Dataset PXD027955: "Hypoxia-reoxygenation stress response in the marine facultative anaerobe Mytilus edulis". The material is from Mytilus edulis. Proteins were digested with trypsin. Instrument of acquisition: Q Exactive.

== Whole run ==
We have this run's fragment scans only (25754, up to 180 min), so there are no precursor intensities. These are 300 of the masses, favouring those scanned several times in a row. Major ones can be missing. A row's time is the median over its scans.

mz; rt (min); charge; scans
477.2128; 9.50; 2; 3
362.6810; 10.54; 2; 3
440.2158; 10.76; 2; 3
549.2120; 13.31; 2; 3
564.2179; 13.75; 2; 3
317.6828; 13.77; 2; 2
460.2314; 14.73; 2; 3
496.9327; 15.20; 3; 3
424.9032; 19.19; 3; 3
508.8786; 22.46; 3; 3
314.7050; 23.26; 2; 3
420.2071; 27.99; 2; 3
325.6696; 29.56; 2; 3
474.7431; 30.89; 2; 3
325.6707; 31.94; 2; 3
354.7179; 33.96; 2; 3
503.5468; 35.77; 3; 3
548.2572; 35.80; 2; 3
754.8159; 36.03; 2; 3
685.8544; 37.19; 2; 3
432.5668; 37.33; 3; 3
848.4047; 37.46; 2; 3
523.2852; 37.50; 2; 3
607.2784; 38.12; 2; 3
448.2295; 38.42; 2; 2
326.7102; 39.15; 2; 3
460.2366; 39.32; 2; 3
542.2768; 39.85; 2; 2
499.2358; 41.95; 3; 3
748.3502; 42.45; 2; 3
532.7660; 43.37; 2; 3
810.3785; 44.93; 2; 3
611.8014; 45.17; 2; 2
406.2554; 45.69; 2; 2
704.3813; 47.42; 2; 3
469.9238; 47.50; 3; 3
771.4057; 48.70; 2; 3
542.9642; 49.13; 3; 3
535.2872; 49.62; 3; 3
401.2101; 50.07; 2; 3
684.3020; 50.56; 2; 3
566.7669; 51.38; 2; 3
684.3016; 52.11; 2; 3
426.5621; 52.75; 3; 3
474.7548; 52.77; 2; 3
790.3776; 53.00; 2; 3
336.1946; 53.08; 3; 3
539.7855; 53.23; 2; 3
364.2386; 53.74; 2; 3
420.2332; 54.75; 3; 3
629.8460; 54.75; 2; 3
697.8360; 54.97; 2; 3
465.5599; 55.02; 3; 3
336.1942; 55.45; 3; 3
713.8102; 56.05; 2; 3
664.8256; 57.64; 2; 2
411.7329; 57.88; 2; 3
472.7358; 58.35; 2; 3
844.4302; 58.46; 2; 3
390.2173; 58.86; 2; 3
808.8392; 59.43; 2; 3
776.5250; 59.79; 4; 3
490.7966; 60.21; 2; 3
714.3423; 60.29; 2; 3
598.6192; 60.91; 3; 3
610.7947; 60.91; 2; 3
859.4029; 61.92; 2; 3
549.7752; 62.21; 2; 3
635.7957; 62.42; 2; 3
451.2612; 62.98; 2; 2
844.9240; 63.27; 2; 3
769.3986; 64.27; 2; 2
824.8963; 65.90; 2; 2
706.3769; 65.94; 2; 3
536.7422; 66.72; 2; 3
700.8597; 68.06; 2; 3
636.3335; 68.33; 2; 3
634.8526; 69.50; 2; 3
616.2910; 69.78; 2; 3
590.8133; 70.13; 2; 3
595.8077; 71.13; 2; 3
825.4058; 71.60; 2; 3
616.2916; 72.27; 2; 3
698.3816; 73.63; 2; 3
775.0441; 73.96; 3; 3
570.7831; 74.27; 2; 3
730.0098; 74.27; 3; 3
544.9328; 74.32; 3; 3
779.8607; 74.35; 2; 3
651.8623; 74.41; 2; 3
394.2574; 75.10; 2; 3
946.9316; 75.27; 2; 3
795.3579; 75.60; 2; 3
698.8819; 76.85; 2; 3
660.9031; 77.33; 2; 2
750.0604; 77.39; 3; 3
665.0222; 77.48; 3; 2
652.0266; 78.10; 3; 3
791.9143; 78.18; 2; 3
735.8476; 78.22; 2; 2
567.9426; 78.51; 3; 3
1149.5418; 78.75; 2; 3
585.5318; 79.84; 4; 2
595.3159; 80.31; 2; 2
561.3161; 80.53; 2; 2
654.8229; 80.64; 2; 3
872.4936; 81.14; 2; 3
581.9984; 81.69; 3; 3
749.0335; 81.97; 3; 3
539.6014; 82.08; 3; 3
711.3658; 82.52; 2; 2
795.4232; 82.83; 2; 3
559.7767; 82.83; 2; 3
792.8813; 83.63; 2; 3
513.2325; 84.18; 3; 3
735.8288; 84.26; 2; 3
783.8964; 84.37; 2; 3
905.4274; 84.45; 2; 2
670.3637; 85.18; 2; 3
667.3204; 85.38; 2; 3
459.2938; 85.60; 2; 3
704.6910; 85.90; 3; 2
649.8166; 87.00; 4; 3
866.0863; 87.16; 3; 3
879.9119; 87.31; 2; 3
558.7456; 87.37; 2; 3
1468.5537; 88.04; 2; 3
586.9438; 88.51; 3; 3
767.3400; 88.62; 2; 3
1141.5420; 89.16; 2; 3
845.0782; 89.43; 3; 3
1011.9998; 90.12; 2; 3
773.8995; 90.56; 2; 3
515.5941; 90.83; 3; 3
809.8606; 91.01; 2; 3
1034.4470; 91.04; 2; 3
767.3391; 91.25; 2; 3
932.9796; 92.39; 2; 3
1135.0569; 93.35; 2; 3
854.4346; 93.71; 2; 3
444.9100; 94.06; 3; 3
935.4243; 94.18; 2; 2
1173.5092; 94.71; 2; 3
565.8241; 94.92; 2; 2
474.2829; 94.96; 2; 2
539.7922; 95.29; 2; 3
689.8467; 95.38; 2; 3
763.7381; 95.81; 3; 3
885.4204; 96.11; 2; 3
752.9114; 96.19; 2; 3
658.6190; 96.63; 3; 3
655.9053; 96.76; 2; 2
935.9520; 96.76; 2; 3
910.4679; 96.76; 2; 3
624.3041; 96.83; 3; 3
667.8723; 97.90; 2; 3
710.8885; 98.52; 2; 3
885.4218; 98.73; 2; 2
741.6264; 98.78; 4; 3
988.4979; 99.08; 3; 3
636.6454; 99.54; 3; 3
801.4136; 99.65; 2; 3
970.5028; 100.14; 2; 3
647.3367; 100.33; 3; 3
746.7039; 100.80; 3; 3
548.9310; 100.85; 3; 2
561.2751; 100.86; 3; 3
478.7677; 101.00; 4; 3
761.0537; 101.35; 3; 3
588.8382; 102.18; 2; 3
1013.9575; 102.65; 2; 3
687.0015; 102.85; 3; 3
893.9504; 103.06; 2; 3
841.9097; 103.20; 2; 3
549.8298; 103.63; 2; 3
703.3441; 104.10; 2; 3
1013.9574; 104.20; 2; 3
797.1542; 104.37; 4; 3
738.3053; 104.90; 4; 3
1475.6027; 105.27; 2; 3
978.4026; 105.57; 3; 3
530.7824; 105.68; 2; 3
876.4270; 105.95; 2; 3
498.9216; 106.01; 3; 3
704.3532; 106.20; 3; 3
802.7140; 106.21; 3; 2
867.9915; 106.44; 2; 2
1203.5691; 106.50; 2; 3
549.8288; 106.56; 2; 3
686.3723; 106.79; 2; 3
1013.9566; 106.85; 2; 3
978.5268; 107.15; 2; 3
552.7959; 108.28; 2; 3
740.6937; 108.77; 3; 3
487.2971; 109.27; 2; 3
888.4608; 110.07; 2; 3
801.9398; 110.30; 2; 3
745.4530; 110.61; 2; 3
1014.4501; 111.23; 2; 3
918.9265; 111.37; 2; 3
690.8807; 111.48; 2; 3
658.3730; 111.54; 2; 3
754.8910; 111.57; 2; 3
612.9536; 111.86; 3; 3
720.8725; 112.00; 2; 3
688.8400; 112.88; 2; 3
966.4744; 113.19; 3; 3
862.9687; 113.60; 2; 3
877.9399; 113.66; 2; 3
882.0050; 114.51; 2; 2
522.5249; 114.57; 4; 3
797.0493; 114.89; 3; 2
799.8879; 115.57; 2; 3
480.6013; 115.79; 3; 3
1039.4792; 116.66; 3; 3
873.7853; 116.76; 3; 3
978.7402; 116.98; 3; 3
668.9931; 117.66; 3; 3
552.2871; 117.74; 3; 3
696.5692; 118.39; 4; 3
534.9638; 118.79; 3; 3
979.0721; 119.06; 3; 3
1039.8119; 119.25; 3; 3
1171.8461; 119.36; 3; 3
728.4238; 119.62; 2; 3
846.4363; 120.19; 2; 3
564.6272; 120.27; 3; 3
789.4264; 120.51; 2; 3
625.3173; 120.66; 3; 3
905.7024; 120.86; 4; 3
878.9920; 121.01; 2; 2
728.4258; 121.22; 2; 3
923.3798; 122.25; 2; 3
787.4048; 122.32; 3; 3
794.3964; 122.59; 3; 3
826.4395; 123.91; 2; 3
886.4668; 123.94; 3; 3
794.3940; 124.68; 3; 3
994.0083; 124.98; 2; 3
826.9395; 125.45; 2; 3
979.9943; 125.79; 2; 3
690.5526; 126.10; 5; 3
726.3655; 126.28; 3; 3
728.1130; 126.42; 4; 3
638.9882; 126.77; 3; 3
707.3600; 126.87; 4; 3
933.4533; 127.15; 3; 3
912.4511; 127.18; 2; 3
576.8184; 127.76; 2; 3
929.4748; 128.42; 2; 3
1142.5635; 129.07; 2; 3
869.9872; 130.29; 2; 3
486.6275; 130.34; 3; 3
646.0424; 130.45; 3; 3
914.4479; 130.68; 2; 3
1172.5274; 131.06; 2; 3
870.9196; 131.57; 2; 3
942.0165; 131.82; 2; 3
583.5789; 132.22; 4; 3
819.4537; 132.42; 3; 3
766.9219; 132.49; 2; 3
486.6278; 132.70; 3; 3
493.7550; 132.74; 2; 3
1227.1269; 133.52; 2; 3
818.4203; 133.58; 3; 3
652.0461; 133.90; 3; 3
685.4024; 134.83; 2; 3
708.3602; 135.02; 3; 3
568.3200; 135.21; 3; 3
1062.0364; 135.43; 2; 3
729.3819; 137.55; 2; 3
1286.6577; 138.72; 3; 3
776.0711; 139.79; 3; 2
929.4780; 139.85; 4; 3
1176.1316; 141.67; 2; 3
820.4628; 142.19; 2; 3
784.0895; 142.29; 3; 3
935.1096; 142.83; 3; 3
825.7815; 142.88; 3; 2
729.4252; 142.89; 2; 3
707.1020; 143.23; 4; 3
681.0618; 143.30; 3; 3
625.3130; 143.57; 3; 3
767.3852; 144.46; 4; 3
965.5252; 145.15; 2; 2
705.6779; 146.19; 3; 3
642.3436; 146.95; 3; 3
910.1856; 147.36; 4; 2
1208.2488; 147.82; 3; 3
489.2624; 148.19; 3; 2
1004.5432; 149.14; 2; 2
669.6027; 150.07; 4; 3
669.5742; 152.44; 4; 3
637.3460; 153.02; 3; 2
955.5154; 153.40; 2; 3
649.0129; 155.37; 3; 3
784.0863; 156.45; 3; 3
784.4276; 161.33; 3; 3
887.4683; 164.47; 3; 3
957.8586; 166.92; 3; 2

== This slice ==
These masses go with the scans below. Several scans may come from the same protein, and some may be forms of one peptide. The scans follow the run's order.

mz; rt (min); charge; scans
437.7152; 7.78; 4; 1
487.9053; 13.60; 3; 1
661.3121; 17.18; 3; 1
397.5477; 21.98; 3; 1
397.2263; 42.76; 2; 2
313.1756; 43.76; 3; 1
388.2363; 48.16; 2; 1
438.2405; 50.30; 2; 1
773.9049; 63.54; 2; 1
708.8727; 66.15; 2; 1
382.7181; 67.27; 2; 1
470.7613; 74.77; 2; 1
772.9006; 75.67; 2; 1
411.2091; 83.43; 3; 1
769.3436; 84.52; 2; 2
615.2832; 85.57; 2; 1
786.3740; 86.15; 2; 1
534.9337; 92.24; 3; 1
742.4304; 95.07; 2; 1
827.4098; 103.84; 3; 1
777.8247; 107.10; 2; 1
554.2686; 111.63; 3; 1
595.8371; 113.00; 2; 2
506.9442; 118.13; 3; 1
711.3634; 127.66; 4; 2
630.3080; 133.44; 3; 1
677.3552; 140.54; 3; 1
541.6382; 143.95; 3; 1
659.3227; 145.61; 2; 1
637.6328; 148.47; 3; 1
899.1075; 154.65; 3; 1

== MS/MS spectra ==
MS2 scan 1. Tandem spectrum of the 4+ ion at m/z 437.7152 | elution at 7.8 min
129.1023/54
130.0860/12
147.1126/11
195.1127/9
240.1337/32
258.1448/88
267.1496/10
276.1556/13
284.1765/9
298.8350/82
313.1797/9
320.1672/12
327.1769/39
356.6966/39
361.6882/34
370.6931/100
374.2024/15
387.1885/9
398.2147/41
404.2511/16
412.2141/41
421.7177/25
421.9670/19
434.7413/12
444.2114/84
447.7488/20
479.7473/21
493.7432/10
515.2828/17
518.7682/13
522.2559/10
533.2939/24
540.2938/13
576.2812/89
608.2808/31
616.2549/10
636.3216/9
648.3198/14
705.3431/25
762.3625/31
Fragment assignments:
ion	m/z
y1+	147.1126
y2+	276.1556
y3+	404.2511
y4+	533.2939
y4++	267.1496
y5+	648.3198
y6+	705.3431
y7+	762.3625
b5++	327.1769
b6++	370.6931
b7++	444.2114
b8++	493.7432
b9++	522.2559
b11++	608.2808
y1-H2O+	129.1023
y1-NH3+	130.0860
y2-H2O+	258.1448
y4-H2O+	515.2828
b5-NH3+	636.3216
b6-H2O++	361.6882
precursor-CH4SO++++	421.7177
internal-EKE	387.1885
precursor-CH4SO++++ isotope	421.9670
Rank 1: NRRPESM(ox)VGGDEKEK, confident
Source protein: SEPT2 (MEDL_3135, A0A8S3PX86)

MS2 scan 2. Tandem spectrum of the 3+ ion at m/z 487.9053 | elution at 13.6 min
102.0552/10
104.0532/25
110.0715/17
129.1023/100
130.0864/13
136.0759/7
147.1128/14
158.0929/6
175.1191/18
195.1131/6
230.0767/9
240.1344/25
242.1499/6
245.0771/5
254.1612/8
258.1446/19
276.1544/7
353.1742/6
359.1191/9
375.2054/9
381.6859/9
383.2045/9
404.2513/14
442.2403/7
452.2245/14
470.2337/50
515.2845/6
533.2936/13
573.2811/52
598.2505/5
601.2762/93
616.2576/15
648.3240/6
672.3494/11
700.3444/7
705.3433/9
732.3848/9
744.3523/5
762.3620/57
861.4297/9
Relative to scan 1, this peptide measures about 286.14 Da lighter. Recurring here: that scan's y1+, y2+, y3+, y4+, y5+, y6+ and y7+.
Fragment assignments:
ion	m/z
y1+	147.1128
y2+	276.1544
y3+	404.2513
y4+	533.2936
y5+	648.3240
y6+	705.3433
y6++	353.1742
y7+	762.3620
y7++	381.6859
y8+	861.4297
b2+	254.1612
b3+	383.2045
b4+	470.2337
b5+	601.2762
b6+	700.3444
y1-H2O+	129.1023
y1-NH3+	130.0864
y2-H2O+	258.1446
y4-H2O+	515.2845
y7-H2O+	744.3523
b4-H2O+	452.2245
a4+	442.2403
a5+	573.2811
a6+	672.3494
internal-GGD	230.0767
internal-DE	245.0771
internal-GGDE	359.1191
imm(E)	102.0552
imm(M)	104.0532
Rank 1: RPESMVGGDEKEK, confident
Source protein: SEPT2 (MEDL_3135, A0A8S3PX86)

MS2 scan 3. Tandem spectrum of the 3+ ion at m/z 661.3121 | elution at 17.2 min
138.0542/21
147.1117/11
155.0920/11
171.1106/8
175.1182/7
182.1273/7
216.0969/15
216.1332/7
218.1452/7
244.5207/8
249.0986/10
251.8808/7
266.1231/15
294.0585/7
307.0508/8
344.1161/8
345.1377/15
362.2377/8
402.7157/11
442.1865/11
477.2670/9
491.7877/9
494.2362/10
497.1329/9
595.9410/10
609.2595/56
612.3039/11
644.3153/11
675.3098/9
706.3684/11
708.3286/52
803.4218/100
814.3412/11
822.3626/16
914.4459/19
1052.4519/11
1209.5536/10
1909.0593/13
Fragment assignments:
ion	m/z
y1+	147.1117
y3+	362.2377
y4+	477.2670
y6+	706.3684
y7+	803.4218
b2+	266.1231
b4+	494.2362
b5+	609.2595
b6+	708.3286
b7+	822.3626
y8-NH3+	914.4459
b2-NH3+	249.0986
internal-SK	216.1332
internal-NND	344.1161
internal-TQD	345.1377
Rank 1: HQVEDVNNDQPTQDSKK, confident
Source protein: SH2B adapter protein 1,SH2B adapter protein 3 (MEDL_36598, A0A8S3SY93)

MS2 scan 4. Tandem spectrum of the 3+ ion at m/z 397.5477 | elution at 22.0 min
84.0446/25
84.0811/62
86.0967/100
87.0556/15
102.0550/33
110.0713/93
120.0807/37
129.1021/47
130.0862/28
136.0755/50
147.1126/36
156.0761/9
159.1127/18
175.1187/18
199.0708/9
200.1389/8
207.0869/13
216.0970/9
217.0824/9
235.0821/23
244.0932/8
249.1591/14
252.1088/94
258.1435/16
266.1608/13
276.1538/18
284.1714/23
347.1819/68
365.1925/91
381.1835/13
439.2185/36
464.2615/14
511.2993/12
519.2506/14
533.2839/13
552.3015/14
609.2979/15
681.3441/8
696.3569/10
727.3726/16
Fragment assignments:
ion	m/z
y1+	147.1126
y2+	284.1714
y4+	511.2993
y6+	727.3726
b2+	252.1088
b3+	365.1925
b4+	464.2615
b5++	276.1538
y1-H2O+	129.1021
y1-NH3+	130.0862
y2-H2O+	266.1608
y3-NH3+	381.1835
b2-NH3+	235.0821
b3-H2O+	347.1819
b5-H2O+	533.2839
internal-SE-H2O	199.0708
internal-SE	217.0824
imm(E-H2O)	84.0446
imm(K-NH3)	84.0811
imm(L/I)	86.0967
imm(N)	87.0556
imm(E)	102.0550
imm(H)	110.0713
Rank 1: HNIVSEINHK, confident
Source protein: Uncharacterized protein (MEDL_33274, A0A8S3SI03)

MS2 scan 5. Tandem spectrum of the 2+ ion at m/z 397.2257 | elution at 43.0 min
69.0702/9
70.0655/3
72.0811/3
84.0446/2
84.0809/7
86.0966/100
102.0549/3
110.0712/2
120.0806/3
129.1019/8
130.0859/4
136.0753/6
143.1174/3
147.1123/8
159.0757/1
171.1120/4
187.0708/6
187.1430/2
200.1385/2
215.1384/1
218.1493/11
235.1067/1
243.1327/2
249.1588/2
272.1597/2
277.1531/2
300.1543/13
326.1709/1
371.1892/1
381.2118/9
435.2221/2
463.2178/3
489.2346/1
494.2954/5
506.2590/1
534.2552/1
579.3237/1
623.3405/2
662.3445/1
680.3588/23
Fragment assignments:
ion	m/z
y1+	147.1123
y2+	218.1493
y3+	381.2118
y4+	494.2954
y5+	623.3405
y6+	680.3588
b2+	171.1120
b3+	300.1543
y1-H2O+	129.1019
y1-NH3+	130.0859
y2-H2O+	200.1385
y6-H2O+	662.3445
a2+	143.1174
a3+	272.1597
internal-GE-CO	159.0757
internal-GE	187.0708
internal-EL-CO	215.1384
internal-YA	235.1067
internal-EL	243.1327
internal-LY-CO	249.1588
internal-LY	277.1531
internal-GELY	463.2178
imm(E-H2O)	84.0446
imm(K-NH3)	84.0809
imm(L/I)	86.0966
imm(E)	102.0549
imm(Y)	136.0753
Rank 1: IGELYAK, confident
Source protein: Amine oxidase (MEDL_63363, A0A8S3VA73)

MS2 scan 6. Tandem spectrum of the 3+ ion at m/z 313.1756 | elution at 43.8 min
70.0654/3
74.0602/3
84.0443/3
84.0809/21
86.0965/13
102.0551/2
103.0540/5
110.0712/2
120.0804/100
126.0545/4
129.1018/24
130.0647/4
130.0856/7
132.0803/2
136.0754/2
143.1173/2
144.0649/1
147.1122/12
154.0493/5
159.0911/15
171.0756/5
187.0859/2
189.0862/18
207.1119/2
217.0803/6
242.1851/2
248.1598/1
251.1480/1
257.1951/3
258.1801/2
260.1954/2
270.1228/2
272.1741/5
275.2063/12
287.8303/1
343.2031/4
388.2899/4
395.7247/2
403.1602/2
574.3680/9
Fragment assignments:
ion	m/z
y1+	147.1122
y1++	74.0602
y2+	275.2063
y3+	388.2899
y4+	574.3680
y6++	395.7247
y1-H2O+	129.1018
y1-NH3+	130.0856
y2-H2O+	257.1951
y2-NH3+	258.1801
y5-H2O++	343.2031
a2+	207.1119
internal-SE-CO	189.0862
internal-SE	217.0803
internal-IK	242.1851
internal-SEW	403.1602
imm(E-H2O)	84.0443
imm(K-NH3)	84.0809
imm(L/I)	86.0965
imm(E)	102.0551
imm(F)	120.0804
imm(W)	159.0911
Rank 1: FSEWIKK, confident
Source protein: CD9 (MEDL_8463, A0A8S3QAL5)

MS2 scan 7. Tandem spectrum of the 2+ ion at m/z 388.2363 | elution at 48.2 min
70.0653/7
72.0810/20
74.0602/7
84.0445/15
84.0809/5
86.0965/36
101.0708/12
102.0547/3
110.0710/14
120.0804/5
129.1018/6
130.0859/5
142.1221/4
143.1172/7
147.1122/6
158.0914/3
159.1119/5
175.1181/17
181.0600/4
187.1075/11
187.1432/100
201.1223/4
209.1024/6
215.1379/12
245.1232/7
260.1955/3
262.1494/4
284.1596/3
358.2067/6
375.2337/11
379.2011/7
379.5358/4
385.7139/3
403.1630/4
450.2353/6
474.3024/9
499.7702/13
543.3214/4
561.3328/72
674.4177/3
Fragment assignments:
ion	m/z
y1+	175.1181
y2+	262.1494
y3+	375.2337
y4+	474.3024
y5+	561.3328
y6+	674.4177
b2+	215.1379
y1-NH3+	158.0914
y2-NH3+	245.1232
y3-NH3+	358.2067
y5-H2O+	543.3214
b3-H2O+	284.1596
a1+	74.0602
a2+	187.1432
internal-SV-CO	159.1119
internal-SV	187.1075
internal-LS	201.1223
imm(V)	72.0810
imm(L/I)	86.0965
Rank 1: TLSVLSR, confident
Source protein: Amine oxidase (MEDL_63363, A0A8S3VA73)

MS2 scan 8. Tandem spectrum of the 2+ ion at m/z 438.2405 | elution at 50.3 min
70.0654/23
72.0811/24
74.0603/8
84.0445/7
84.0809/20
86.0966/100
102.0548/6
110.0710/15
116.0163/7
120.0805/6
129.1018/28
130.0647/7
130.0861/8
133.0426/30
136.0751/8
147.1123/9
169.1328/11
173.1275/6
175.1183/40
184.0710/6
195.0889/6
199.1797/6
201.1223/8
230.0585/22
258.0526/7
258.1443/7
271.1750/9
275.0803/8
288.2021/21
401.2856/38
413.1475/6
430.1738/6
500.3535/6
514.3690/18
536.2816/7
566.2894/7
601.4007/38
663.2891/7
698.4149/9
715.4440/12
Fragment assignments:
ion	m/z
y1+	175.1183
y2+	288.2021
y3+	401.2856
y4+	514.3690
y5+	601.4007
y6+	715.4440
b2+	275.0803
y2-NH3+	271.1750
y6-NH3+	698.4149
b2-NH3+	258.0526
a1+	133.0426
internal-SL-CO	173.1275
internal-SL	201.1223
imm(L/I)	86.0966
Rank 1: C(cam)NSLLLR, confident
Source protein: PLXNA (MEDL_46096, A0A8S3TIR9)

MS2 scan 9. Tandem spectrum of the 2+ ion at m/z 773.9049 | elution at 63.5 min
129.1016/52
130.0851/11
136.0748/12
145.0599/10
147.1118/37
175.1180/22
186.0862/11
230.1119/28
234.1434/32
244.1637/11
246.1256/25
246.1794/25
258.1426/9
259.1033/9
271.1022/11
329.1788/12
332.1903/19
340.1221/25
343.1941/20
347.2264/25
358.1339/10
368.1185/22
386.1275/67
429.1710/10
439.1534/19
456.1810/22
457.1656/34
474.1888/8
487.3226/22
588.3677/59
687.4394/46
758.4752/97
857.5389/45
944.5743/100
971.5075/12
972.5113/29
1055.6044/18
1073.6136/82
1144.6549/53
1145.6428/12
Fragment assignments:
ion	m/z
y1+	147.1118
y2+	246.1794
y4+	487.3226
y5+	588.3677
y6+	687.4394
y7+	758.4752
y8+	857.5389
y9+	944.5743
y10+	1073.6136
y11+	1144.6549
b2+	145.0599
b6+	474.1888
y1-H2O+	129.1016
y1-NH3+	130.0851
y10-H2O+	1055.6044
b4-H2O+	271.1022
b5-NH3+	386.1275
b6-H2O+	456.1810
b6-NH3+	457.1656
internal-NA	186.0862
internal-TQ	230.1119
internal-SVA	258.1426
internal-SGN	259.1033
internal-VTQ	329.1788
internal-TQI	343.1941
Rank 1: SGSGNAESVAVTQIVK, confident
Source protein: protein-tyrosine-phosphatase (MEDL_8961, A0A8S3QEE9)

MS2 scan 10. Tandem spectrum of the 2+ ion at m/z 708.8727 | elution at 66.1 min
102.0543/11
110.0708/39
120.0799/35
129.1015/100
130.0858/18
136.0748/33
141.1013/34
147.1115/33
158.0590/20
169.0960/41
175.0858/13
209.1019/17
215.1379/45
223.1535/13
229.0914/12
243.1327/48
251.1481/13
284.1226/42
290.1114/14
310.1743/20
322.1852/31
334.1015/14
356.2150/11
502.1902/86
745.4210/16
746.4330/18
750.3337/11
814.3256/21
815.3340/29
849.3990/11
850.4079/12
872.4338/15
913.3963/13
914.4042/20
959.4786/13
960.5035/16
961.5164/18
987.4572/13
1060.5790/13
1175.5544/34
Fragment assignments:
ion	m/z
y1+	147.1115
y2+	310.1743
y11+	1175.5544
y1-H2O+	129.1015
y1-NH3+	130.0858
imm(F)	120.0799
imm(Y)	136.0748
Rank 1: KLTSDGSAFSLYK, probable
Source protein: PLXNA (MEDL_46096, A0A8S3TIR9)

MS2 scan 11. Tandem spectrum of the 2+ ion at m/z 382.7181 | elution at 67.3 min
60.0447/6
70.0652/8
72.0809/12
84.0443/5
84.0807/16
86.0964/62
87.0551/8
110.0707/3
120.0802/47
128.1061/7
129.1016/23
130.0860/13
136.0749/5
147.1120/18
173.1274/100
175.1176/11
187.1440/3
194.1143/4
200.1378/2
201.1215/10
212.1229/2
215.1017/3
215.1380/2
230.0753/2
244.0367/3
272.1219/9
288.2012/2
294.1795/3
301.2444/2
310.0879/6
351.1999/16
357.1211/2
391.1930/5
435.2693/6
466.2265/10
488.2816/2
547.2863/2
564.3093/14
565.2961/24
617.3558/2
Fragment assignments: none made
Rank 1: unknown

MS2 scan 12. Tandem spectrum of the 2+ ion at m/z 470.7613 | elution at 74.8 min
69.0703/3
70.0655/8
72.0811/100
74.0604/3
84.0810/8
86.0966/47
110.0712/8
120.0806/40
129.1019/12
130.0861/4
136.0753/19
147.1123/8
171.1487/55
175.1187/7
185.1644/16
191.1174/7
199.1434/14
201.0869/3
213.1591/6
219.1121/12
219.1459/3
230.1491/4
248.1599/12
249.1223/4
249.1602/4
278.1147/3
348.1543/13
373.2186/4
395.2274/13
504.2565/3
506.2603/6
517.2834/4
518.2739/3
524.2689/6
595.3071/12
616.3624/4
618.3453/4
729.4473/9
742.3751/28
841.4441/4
Fragment assignments:
ion	m/z
y1+	147.1123
y2+	248.1599
y3+	395.2274
y4+	524.2689
y5+	595.3071
y6+	742.3751
y7+	841.4441
b2+	199.1434
y1-H2O+	129.1019
y1-NH3+	130.0861
y2-H2O+	230.1491
y4-H2O+	506.2603
a2+	171.1487
internal-FA-CO	191.1174
internal-AE	201.0869
internal-FA	219.1121
internal-FT	249.1223
internal-FAE	348.1543
imm(V)	72.0811
imm(T)	74.0604
imm(K-NH3)	84.0810
imm(F)	120.0806
Rank 1: VVFAEFTK, confident
Source protein: HMG box domain-containing protein (MEDL_46486, A0A8S3TJV7)

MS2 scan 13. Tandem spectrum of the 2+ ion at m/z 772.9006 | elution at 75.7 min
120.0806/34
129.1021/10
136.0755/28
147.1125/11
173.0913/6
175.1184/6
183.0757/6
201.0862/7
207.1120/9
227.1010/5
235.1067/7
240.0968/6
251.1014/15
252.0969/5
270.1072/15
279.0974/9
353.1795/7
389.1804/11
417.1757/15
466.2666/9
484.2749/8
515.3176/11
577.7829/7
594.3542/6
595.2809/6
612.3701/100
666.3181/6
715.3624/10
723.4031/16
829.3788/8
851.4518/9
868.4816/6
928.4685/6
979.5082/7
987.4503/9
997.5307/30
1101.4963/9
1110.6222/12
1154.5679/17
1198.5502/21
Fragment assignments:
ion	m/z
y1+	147.1125
y5+	515.3176
y6+	612.3701
y8+	868.4816
y9+	997.5307
y10+	1110.6222
b2+	201.0862
y1-H2O+	129.1021
y6-H2O+	594.3542
y7-NH3+	723.4031
y8-NH3+	851.4518
y9-H2O+	979.5082
b2-H2O+	183.0757
b3-H2O+	270.1072
b4-H2O+	417.1757
a2+	173.0913
internal-SF-CO	207.1120
internal-SF	235.1067
internal-PPSA	353.1795
internal-PPSAL	466.2666
imm(F)	120.0806
Rank 1: EASFIEQQPPSALK, confident
Source protein: PLXNA (MEDL_46096, A0A8S3TIR9)

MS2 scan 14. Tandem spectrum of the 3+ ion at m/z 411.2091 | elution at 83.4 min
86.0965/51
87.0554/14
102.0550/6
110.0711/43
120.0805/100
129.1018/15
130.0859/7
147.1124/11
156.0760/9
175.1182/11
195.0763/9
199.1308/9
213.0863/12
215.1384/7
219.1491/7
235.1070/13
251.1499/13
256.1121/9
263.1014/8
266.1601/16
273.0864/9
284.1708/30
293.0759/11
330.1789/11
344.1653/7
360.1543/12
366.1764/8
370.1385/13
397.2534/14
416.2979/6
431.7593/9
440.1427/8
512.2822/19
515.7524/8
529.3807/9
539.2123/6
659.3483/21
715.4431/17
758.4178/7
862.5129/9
Fragment assignments:
ion	m/z
y1+	147.1124
y2+	284.1708
y3+	397.2534
y3++	199.1308
y4+	512.2822
y5+	659.3483
y5++	330.1789
y6+	758.4178
y1-H2O+	129.1018
y1-NH3+	130.0859
y2-H2O+	266.1601
b2-NH3+	195.0763
a1+	87.0554
internal-PD	213.0863
internal-DF-CO	235.1070
internal-IH	251.1499
internal-DF	263.1014
internal-PDF	360.1543
internal-DIH	366.1764
imm(L/I)	86.0965
imm(H)	110.0711
imm(F)	120.0805
Rank 1: NPDFVFDIHK, confident
Source protein: PLXNA (MEDL_46096, A0A8S3TIR9)
Probably co-isolated: LEEFGELLKR, charge 3, m/z 411.90; its peaks: y1+ 175.1182, y3+ 416.2979, y4+ 529.3807, y6+ 715.4431, y7+ 862.5129

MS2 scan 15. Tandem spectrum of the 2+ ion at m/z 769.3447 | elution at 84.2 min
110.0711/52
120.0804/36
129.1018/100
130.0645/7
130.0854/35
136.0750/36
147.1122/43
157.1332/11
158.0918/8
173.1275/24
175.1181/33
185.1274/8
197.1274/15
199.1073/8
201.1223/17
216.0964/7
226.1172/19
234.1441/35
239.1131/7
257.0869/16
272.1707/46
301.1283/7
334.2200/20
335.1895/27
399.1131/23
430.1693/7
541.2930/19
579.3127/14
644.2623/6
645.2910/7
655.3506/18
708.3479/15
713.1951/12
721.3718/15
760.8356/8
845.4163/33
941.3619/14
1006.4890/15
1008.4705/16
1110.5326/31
Fragment assignments: none made
Rank 1: no confident match

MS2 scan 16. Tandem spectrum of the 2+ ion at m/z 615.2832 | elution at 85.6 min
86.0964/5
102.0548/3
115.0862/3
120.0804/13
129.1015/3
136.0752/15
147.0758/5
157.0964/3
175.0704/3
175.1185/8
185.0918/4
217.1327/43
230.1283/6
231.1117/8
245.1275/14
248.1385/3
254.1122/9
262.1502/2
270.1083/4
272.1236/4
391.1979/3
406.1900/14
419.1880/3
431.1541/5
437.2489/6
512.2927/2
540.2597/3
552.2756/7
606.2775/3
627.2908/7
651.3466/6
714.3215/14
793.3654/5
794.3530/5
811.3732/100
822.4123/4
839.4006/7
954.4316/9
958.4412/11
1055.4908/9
Fragment assignments:
ion	m/z
y1+	175.1185
y2+	262.1502
y4+	540.2597
y5+	627.2908
y6+	714.3215
y7+	811.3732
y7++	406.1900
y8+	958.4412
y9+	1055.4908
b2+	175.0704
b3+	272.1236
b4+	419.1880
y7-H2O+	793.3654
y7-NH3+	794.3530
b3-H2O+	254.1122
a2+	147.0758
a4+	391.1979
precursor-H2O++	606.2775
internal-SP-CO	157.0964
internal-SP	185.0918
internal-PF-CO	217.1327
internal-PF	245.1275
imm(F)	120.0804
Rank 1: SSPFPSSFMSR, confident
Source protein: Amine oxidase (MEDL_63363, A0A8S3VA73)

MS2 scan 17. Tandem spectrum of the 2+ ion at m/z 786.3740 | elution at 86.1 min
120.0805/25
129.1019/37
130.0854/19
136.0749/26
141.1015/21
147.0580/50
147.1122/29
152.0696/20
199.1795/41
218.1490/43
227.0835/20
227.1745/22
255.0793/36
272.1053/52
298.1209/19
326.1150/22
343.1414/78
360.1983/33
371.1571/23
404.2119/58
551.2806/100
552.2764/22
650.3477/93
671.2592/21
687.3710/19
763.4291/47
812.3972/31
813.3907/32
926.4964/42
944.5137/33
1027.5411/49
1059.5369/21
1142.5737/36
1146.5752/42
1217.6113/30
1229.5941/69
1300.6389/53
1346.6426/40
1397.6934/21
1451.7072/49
Fragment assignments:
ion	m/z
y1+	147.1122
y2+	218.1490
y4+	404.2119
y5+	551.2806
y6+	650.3477
y7+	763.4291
y8+	926.4964
y9+	1027.5411
y10+	1142.5737
y11+	1229.5941
y12+	1300.6389
y13+	1397.6934
b2+	272.1053
b3+	343.1414
y1-H2O+	129.1019
y1-NH3+	130.0854
a1+	147.0580
internal-PASD	371.1571
imm(F)	120.0805
imm(Y)	136.0749
Rank 1: C(pam)PASDTYIVFGEAK, probable
Source protein: EGD2 (MEDL_24135, A0A8S3RTF5)

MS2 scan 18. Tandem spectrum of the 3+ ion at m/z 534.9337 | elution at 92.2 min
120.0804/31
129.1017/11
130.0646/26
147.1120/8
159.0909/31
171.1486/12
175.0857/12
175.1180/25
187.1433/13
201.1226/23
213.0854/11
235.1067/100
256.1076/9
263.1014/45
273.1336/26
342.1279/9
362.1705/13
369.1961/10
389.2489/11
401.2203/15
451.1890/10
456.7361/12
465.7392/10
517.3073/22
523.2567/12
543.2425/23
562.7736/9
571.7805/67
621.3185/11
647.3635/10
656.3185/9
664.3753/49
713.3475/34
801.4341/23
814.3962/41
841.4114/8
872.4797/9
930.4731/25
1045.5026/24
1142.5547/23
Fragment assignments:
ion	m/z
y1+	175.1180
y3+	389.2489
y4+	517.3073
y5+	664.3753
y6+	801.4341
y6++	401.2203
y7+	930.4731
y7++	465.7392
y8+	1045.5026
y8++	523.2567
y9+	1142.5547
y9++	571.7805
y10++	621.3185
b2+	263.1014
b3+	362.1705
y7-H2O++	456.7361
y9-H2O++	562.7736
a2+	235.1067
internal-PD	213.0854
internal-PDE	342.1279
imm(F)	120.0804
Rank 1: DFVVPDEHFQTIR, confident
Source protein: PIEZO1_2 (MEDL_21209, A0A8S3RFI7)

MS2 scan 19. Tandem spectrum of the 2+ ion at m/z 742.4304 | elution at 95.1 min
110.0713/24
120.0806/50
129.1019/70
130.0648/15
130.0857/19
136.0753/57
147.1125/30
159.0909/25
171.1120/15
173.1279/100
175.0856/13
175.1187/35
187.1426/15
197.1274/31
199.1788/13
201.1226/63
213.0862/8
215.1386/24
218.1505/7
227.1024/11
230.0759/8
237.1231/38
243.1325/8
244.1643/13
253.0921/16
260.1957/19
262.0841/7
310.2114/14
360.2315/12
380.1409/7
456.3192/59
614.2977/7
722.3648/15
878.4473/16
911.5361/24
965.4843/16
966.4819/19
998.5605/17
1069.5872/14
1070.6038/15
Fragment assignments:
ion	m/z
y1+	147.1125
y2+	260.1957
y4+	456.3192
y8+	911.5361
y9+	998.5605
b2+	201.1226
y1-H2O+	129.1019
y1-NH3+	130.0857
a2+	173.1279
internal-LPV	310.2114
Rank 1: TVLTASPNMLPVIK, confident
Source protein: PLXNA (MEDL_46096, A0A8S3TIR9)

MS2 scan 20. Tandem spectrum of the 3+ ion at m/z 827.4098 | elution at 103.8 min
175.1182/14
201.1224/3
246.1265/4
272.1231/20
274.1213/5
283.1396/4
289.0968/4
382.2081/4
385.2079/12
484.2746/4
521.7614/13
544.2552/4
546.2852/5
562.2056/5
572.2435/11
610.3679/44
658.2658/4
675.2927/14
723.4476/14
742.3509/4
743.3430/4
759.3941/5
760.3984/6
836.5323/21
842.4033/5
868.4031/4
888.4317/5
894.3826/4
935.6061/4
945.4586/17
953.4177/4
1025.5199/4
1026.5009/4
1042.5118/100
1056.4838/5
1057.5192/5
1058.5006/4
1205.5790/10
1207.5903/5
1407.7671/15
Fragment assignments:
ion	m/z
y1+	175.1182
y4+	546.2852
y6+	759.3941
y7+	888.4317
y8+	945.4586
y9+	1042.5118
y9++	521.7614
y10+	1205.5790
b3+	272.1231
b4+	385.2079
b5+	484.2746
internal-VT	201.1224
y6+ isotope	760.3984
Rank 1: GDVLVTQNGLNYYPGENVEIER at M+1, likely; else GDVLVTQN(deam)GLNYYPGENVEIER, unlikely
Source protein: RP-L27 (MEDL_9869, A0A8S3QHF5)

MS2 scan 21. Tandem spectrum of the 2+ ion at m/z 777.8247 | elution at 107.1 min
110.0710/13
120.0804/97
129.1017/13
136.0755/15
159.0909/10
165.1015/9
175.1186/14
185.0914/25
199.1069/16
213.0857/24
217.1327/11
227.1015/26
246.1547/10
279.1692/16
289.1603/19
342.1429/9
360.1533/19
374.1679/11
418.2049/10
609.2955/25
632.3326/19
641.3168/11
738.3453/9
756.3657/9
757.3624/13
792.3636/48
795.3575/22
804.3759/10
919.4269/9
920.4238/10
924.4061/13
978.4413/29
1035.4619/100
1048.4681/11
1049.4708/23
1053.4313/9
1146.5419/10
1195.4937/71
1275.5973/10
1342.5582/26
Fragment assignments:
ion	m/z
y1+	175.1186
y2+	289.1603
y3+	418.2049
y5+	632.3326
y6+	792.3636
y7+	978.4413
y8+	1035.4619
y9+	1195.4937
y10+	1342.5582
b2+	213.0857
b3+	360.1533
b3-H2O+	342.1429
a2+	185.0914
imm(F)	120.0804
imm(W)	159.0909
Rank 1: DPFC(cam)GWC(cam)TLENR, confident
Source protein: PLXNA (MEDL_46096, A0A8S3TIR9)
Probably co-isolated: LTGHAEFYEPEFL, charge 2, m/z 776.87; its peaks: y2+ 279.1692, b6+ 609.2955, b7+ 756.3657, b8+ 919.4269, b9+ 1048.4681

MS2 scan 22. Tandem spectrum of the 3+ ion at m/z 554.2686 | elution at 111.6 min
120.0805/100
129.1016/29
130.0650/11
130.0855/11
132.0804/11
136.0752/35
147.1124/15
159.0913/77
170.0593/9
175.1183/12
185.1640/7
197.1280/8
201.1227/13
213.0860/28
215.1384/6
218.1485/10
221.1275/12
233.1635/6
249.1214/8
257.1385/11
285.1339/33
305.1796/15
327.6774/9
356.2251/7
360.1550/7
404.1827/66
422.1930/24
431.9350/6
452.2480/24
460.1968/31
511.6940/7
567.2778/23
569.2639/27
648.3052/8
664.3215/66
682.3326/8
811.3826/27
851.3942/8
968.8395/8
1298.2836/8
Fragment assignments:
ion	m/z
y1+	147.1124
y2+	218.1485
y3+	305.1796
y4+	452.2480
y5+	567.2778
y6+	664.3215
b2+	285.1339
b3+	422.1930
b4+	569.2639
b5+	682.3326
b6+	811.3826
y1-H2O+	129.1016
y1-NH3+	130.0855
y2-NH3+	201.1227
b3-H2O+	404.1827
a2+	257.1385
internal-PD	213.0860
internal-PDF	360.1550
imm(F)	120.0805
imm(W)	159.0913
Rank 1: HFHFLEWPDFSAK, confident
Source protein: protein-tyrosine-phosphatase (MEDL_8961, A0A8S3QEE9)

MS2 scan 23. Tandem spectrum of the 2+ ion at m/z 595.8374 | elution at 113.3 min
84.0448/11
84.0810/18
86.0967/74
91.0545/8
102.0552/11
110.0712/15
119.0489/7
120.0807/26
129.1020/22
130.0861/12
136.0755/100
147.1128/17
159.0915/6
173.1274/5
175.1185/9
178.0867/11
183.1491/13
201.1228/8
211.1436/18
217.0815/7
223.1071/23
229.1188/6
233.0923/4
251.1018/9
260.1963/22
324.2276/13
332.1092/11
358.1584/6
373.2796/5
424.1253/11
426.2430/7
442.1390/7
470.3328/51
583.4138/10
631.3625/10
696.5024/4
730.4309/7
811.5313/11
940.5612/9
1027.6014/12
Fragment assignments:
ion	m/z
y1+	147.1128
y2+	260.1963
y3+	373.2796
y4+	470.3328
y5+	583.4138
y6+	696.5024
y7+	811.5313
y8+	940.5612
y9+	1027.6014
b2+	251.1018
y1-H2O+	129.1020
y1-NH3+	130.0861
b2-H2O+	233.0923
a2+	223.1071
internal-LP-CO	183.1491
internal-DL-CO	201.1228
internal-LP	211.1436
internal-SE	217.0815
internal-DL	229.1188
internal-LLP	324.2276
internal-SED	332.1092
internal-EDL	358.1584
imm(E-H2O)	84.0448
imm(K-NH3)	84.0810
imm(L/I)	86.0967
imm(E)	102.0552
imm(Y)	136.0755
Rank 1: YSEDLLPLLK, confident
Source protein: FAAH2 (MEDL_12711, A0A8S3QMI2)

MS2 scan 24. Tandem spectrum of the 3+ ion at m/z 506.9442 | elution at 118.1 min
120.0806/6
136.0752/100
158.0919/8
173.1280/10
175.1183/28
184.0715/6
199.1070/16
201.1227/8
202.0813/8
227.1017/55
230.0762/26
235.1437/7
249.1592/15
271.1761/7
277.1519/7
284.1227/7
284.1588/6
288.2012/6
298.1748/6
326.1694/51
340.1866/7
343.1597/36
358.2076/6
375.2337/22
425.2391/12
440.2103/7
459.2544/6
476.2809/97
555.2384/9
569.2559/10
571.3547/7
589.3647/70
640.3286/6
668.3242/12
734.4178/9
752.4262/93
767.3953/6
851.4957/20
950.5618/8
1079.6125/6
Fragment assignments: none made
Rank 1: not identified

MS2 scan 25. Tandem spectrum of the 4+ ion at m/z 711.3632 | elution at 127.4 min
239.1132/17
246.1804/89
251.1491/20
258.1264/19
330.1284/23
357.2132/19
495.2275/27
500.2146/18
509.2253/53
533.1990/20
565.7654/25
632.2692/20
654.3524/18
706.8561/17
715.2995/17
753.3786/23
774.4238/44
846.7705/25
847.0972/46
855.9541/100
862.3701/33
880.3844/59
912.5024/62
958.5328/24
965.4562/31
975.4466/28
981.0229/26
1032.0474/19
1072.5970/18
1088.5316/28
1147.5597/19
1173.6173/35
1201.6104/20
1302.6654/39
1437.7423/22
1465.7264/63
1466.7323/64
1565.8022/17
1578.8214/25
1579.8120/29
Fragment assignments: none made
Rank 1: unidentified

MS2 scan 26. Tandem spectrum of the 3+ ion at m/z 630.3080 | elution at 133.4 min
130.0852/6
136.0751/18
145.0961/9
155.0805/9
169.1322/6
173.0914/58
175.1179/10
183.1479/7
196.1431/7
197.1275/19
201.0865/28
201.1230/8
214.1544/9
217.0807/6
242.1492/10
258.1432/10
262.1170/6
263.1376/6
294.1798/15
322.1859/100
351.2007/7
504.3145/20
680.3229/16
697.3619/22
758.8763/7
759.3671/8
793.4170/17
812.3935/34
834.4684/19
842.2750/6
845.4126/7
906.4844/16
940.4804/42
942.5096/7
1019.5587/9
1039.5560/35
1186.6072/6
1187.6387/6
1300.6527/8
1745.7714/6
Fragment assignments:
ion	m/z
y1+	175.1179
y2+	322.1859
y5+	697.3619
y6+	812.3935
y7+	940.4804
y8+	1039.5560
y9+	1186.6072
y10+	1300.6527
y12++	758.8763
b2+	201.0865
a2+	173.0914
internal-SE	217.0807
internal-NF	262.1170
Rank 1: AETASENFVKDFLDFR, confident
Source protein: SH2B adapter protein 1,SH2B adapter protein 3 (MEDL_36598, A0A8S3SY93)

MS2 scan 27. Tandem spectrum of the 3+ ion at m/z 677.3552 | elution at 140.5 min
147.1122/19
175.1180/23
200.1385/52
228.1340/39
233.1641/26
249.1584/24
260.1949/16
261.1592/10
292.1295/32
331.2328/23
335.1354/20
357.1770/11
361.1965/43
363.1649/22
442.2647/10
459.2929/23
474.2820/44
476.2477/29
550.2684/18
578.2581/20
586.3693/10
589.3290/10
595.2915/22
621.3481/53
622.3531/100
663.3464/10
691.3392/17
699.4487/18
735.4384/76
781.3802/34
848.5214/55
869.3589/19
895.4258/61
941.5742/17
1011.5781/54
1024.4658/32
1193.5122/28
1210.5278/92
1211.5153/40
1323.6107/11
Fragment assignments:
ion	m/z
y1+	147.1122
y2+	260.1949
y3+	331.2328
y4+	459.2929
y5+	622.3531
y6+	735.4384
y7+	848.5214
y8+	1011.5781
b2+	228.1340
b3+	357.1770
y4-NH3+	442.2647
a2+	200.1385
internal-YQA	363.1649
internal-LYQA	476.2477
Rank 1: NLEESTGSSLYLLYQAIK at M+1, confident
Source protein: PLXNA (MEDL_46096, A0A8S3TIR9)

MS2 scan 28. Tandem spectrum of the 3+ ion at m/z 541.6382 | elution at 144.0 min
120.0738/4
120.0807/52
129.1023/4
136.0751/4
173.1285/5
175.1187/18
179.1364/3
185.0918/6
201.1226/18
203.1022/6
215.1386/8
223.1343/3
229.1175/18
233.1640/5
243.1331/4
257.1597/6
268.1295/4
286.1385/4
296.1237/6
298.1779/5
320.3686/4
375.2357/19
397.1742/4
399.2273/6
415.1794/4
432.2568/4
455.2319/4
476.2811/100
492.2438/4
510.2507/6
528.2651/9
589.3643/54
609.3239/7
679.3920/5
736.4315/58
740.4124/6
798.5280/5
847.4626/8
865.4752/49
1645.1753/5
Fragment assignments:
ion	m/z
y1+	175.1187
y3+	375.2357
y4+	476.2811
y5+	589.3643
y6+	736.4315
y7+	865.4752
b2+	229.1175
y2-NH3+	257.1597
y7-H2O+	847.4626
b7-H2O+	740.4124
a2+	201.1226
internal-TT-H2O	185.0918
internal-TT	203.1022
internal-TL	215.1386
internal-IE	243.1331
imm(F)	120.0807
Rank 1: VETTTLIEFITTVR, confident
Source protein: protein-tyrosine-phosphatase (MEDL_8961, A0A8S3QEE9)

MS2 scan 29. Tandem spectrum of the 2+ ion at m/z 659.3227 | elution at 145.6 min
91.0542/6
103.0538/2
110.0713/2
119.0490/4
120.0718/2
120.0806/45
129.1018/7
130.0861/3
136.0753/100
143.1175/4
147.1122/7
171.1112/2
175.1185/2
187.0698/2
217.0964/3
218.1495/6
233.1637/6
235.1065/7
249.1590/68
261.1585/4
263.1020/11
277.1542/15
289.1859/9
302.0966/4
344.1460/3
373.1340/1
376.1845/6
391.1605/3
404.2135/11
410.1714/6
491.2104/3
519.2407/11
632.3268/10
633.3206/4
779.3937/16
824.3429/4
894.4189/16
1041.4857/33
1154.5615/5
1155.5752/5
Fragment assignments:
ion	m/z
y1+	147.1122
y2+	218.1495
y3+	289.1859
y4+	404.2135
y5+	519.2407
y6+	632.3268
y7+	779.3937
y8+	894.4189
y9+	1041.4857
y10+	1154.5615
b2+	277.1542
y1-H2O+	129.1018
y1-NH3+	130.0861
a2+	249.1590
internal-DA	187.0698
internal-LF-CO	233.1637
internal-FD-CO	235.1065
internal-LF	261.1585
internal-FD	263.1020
internal-DDA	302.0966
internal-LDD	344.1460
internal-DDAA	373.1340
internal-LFD	376.1845
internal-FDF	410.1714
internal-DFLD	491.2104
imm(F)	120.0806
imm(Y)	136.0753
Rank 1: YLFDFLDDAAK, confident
Source protein: PLXNA (MEDL_46096, A0A8S3TIR9)

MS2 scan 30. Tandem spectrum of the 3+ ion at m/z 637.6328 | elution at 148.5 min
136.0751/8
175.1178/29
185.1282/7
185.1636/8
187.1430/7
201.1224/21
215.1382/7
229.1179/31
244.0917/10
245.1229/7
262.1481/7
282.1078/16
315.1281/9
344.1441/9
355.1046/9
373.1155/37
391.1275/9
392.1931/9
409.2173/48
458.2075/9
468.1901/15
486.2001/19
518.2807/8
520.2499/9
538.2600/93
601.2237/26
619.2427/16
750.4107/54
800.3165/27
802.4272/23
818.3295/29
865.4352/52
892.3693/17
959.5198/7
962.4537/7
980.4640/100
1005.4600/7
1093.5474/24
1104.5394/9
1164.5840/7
Fragment assignments:
ion	m/z
y1+	175.1178
y2+	262.1481
y3+	409.2173
y4+	538.2600
y6+	750.4107
y7+	865.4352
y8+	980.4640
y9+	1093.5474
y10+	1164.5840
b3+	391.1275
b5+	619.2427
b7+	818.3295
y2-NH3+	245.1229
y3-NH3+	392.1931
y4-H2O+	520.2499
y8-H2O+	962.4537
b3-H2O+	373.1155
b4-H2O+	486.2001
b5-H2O+	601.2237
b7-H2O+	800.3165
internal-AL	185.1282
internal-TL-CO	187.1430
internal-LD-CO	201.1224
internal-TL	215.1382
internal-LD	229.1179
internal-DQ	244.0917
internal-DQA	315.1281
internal-LDD	344.1441
Rank 1: EC(cam)TLDQALDDIVEFSR, confident
Source protein: Uncharacterized protein (MEDL_33274, A0A8S3SI03)

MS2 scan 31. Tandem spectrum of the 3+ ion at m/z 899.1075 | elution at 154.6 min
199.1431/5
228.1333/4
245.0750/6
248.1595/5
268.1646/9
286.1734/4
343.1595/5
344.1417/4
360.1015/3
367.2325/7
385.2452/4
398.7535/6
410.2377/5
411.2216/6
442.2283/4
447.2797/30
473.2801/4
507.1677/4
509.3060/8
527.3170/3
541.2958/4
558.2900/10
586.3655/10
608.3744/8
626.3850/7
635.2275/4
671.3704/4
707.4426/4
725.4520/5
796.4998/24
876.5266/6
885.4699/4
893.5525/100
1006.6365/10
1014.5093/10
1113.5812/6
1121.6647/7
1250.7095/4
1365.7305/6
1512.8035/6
Fragment assignments:
ion	m/z
y2+	248.1595
y3+	411.2216
y4+	558.2900
y5+	671.3704
y7+	885.4699
y8+	1014.5093
y9+	1113.5812
Rank 1: LADEFGIDTYLTNEVEDVIFYTK, probable
Source protein: Amine oxidase (MEDL_63363, A0A8S3VA73)

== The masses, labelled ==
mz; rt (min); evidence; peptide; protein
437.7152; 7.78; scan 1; NRRPESM(ox)VGGDEKEK; SEPT2 (A0A8S3PX86)
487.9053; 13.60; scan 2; RPESMVGGDEKEK; SEPT2 (A0A8S3PX86)
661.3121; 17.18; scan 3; HQVEDVNNDQPTQDSKK; SH2B adapter protein 1,SH2B adapter protein 3 (A0A8S3SY93)
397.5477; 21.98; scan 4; HNIVSEINHK; Uncharacterized protein (A0A8S3SI03)
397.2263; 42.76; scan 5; IGELYAK; Amine oxidase (A0A8S3VA73)
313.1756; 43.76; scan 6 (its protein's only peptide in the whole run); FSEWIKK; CD9 (A0A8S3QAL5) (rests on one peptide)
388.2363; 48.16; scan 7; TLSVLSR; Amine oxidase (A0A8S3VA73)
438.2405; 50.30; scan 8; C(cam)NSLLLR; PLXNA (A0A8S3TIR9)
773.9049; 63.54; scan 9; SGSGNAESVAVTQIVK; protein-tyrosine-phosphatase (A0A8S3QEE9)
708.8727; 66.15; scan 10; KLTSDGSAFSLYK; PLXNA (A0A8S3TIR9)
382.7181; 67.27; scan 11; unlabelled; -
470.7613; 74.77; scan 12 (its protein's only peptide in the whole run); VVFAEFTK; HMG box domain-containing protein (A0A8S3TJV7) (rests on one peptide)
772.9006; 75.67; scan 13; EASFIEQQPPSALK; PLXNA (A0A8S3TIR9)
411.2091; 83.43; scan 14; NPDFVFDIHK; PLXNA (A0A8S3TIR9)
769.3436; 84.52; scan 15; unlabelled; -
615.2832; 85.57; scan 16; SSPFPSSFMSR; Amine oxidase (A0A8S3VA73)
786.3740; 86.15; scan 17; C(pam)PASDTYIVFGEAK; EGD2 (A0A8S3RTF5)
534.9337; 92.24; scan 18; DFVVPDEHFQTIR; PIEZO1_2 (A0A8S3RFI7)
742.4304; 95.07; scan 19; TVLTASPNMLPVIK; PLXNA (A0A8S3TIR9)
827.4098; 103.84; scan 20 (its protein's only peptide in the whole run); GDVLVTQNGLNYYPGENVEIER at M+1 (uncertain); RP-L27 (A0A8S3QHF5) (rests on one peptide)
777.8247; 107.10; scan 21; DPFC(cam)GWC(cam)TLENR; PLXNA (A0A8S3TIR9)
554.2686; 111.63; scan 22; HFHFLEWPDFSAK; protein-tyrosine-phosphatase (A0A8S3QEE9)
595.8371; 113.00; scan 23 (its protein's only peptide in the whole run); YSEDLLPLLK; FAAH2 (A0A8S3QMI2) (rests on one peptide)
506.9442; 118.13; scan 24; unlabelled; -
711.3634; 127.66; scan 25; unlabelled; -
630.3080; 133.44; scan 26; AETASENFVKDFLDFR; SH2B adapter protein 1,SH2B adapter protein 3 (A0A8S3SY93)
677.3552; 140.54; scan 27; NLEESTGSSLYLLYQAIK at M+1; PLXNA (A0A8S3TIR9)
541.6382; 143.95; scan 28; VETTTLIEFITTVR; protein-tyrosine-phosphatase (A0A8S3QEE9)
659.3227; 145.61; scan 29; YLFDFLDDAAK; PLXNA (A0A8S3TIR9)
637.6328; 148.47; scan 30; EC(cam)TLDQALDDIVEFSR; Uncharacterized protein (A0A8S3SI03)
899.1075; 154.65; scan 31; LADEFGIDTYLTNEVEDVIFYTK; Amine oxidase (A0A8S3VA73)

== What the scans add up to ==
- Scans 1 and 2: 2 peptides of SEPT2 (MEDL_3135, A0A8S3PX86). These scans cover residues 553-567 of its 684 residues.
- Scans 3 and 26: 2 peptides of SH2B adapter protein 1,SH2B adapter protein 3 (MEDL_36598, A0A8S3SY93). These scans cover residues 25-40 and 152-168 of its 579 residues.
- Scans 4 and 30: 2 peptides of Uncharacterized protein (MEDL_33274, A0A8S3SI03). These scans cover residues 15-24 and 51-66 of its 150 residues.
- Scans 5, 7, 16 and 31: 4 peptides of Amine oxidase (MEDL_63363, A0A8S3VA73). These scans cover residues 596-618, 760-766, 773-779 and 883-893 of its 926 residues.
- Scans 8, 10, 13, 14, 19, 21, 27 and 29: 8 peptides of PLXNA (MEDL_46096, A0A8S3TIR9). These scans cover residues 186-212, 511-522, 1367-1384, 1567-1591, 1606-1612 and 1620-1629 of its 1743 residues.
- Scans 9, 22 and 28: 3 peptides of protein-tyrosine-phosphatase (MEDL_8961, A0A8S3QEE9). These scans cover residues 31-46 and 310-336 of its 454 residues.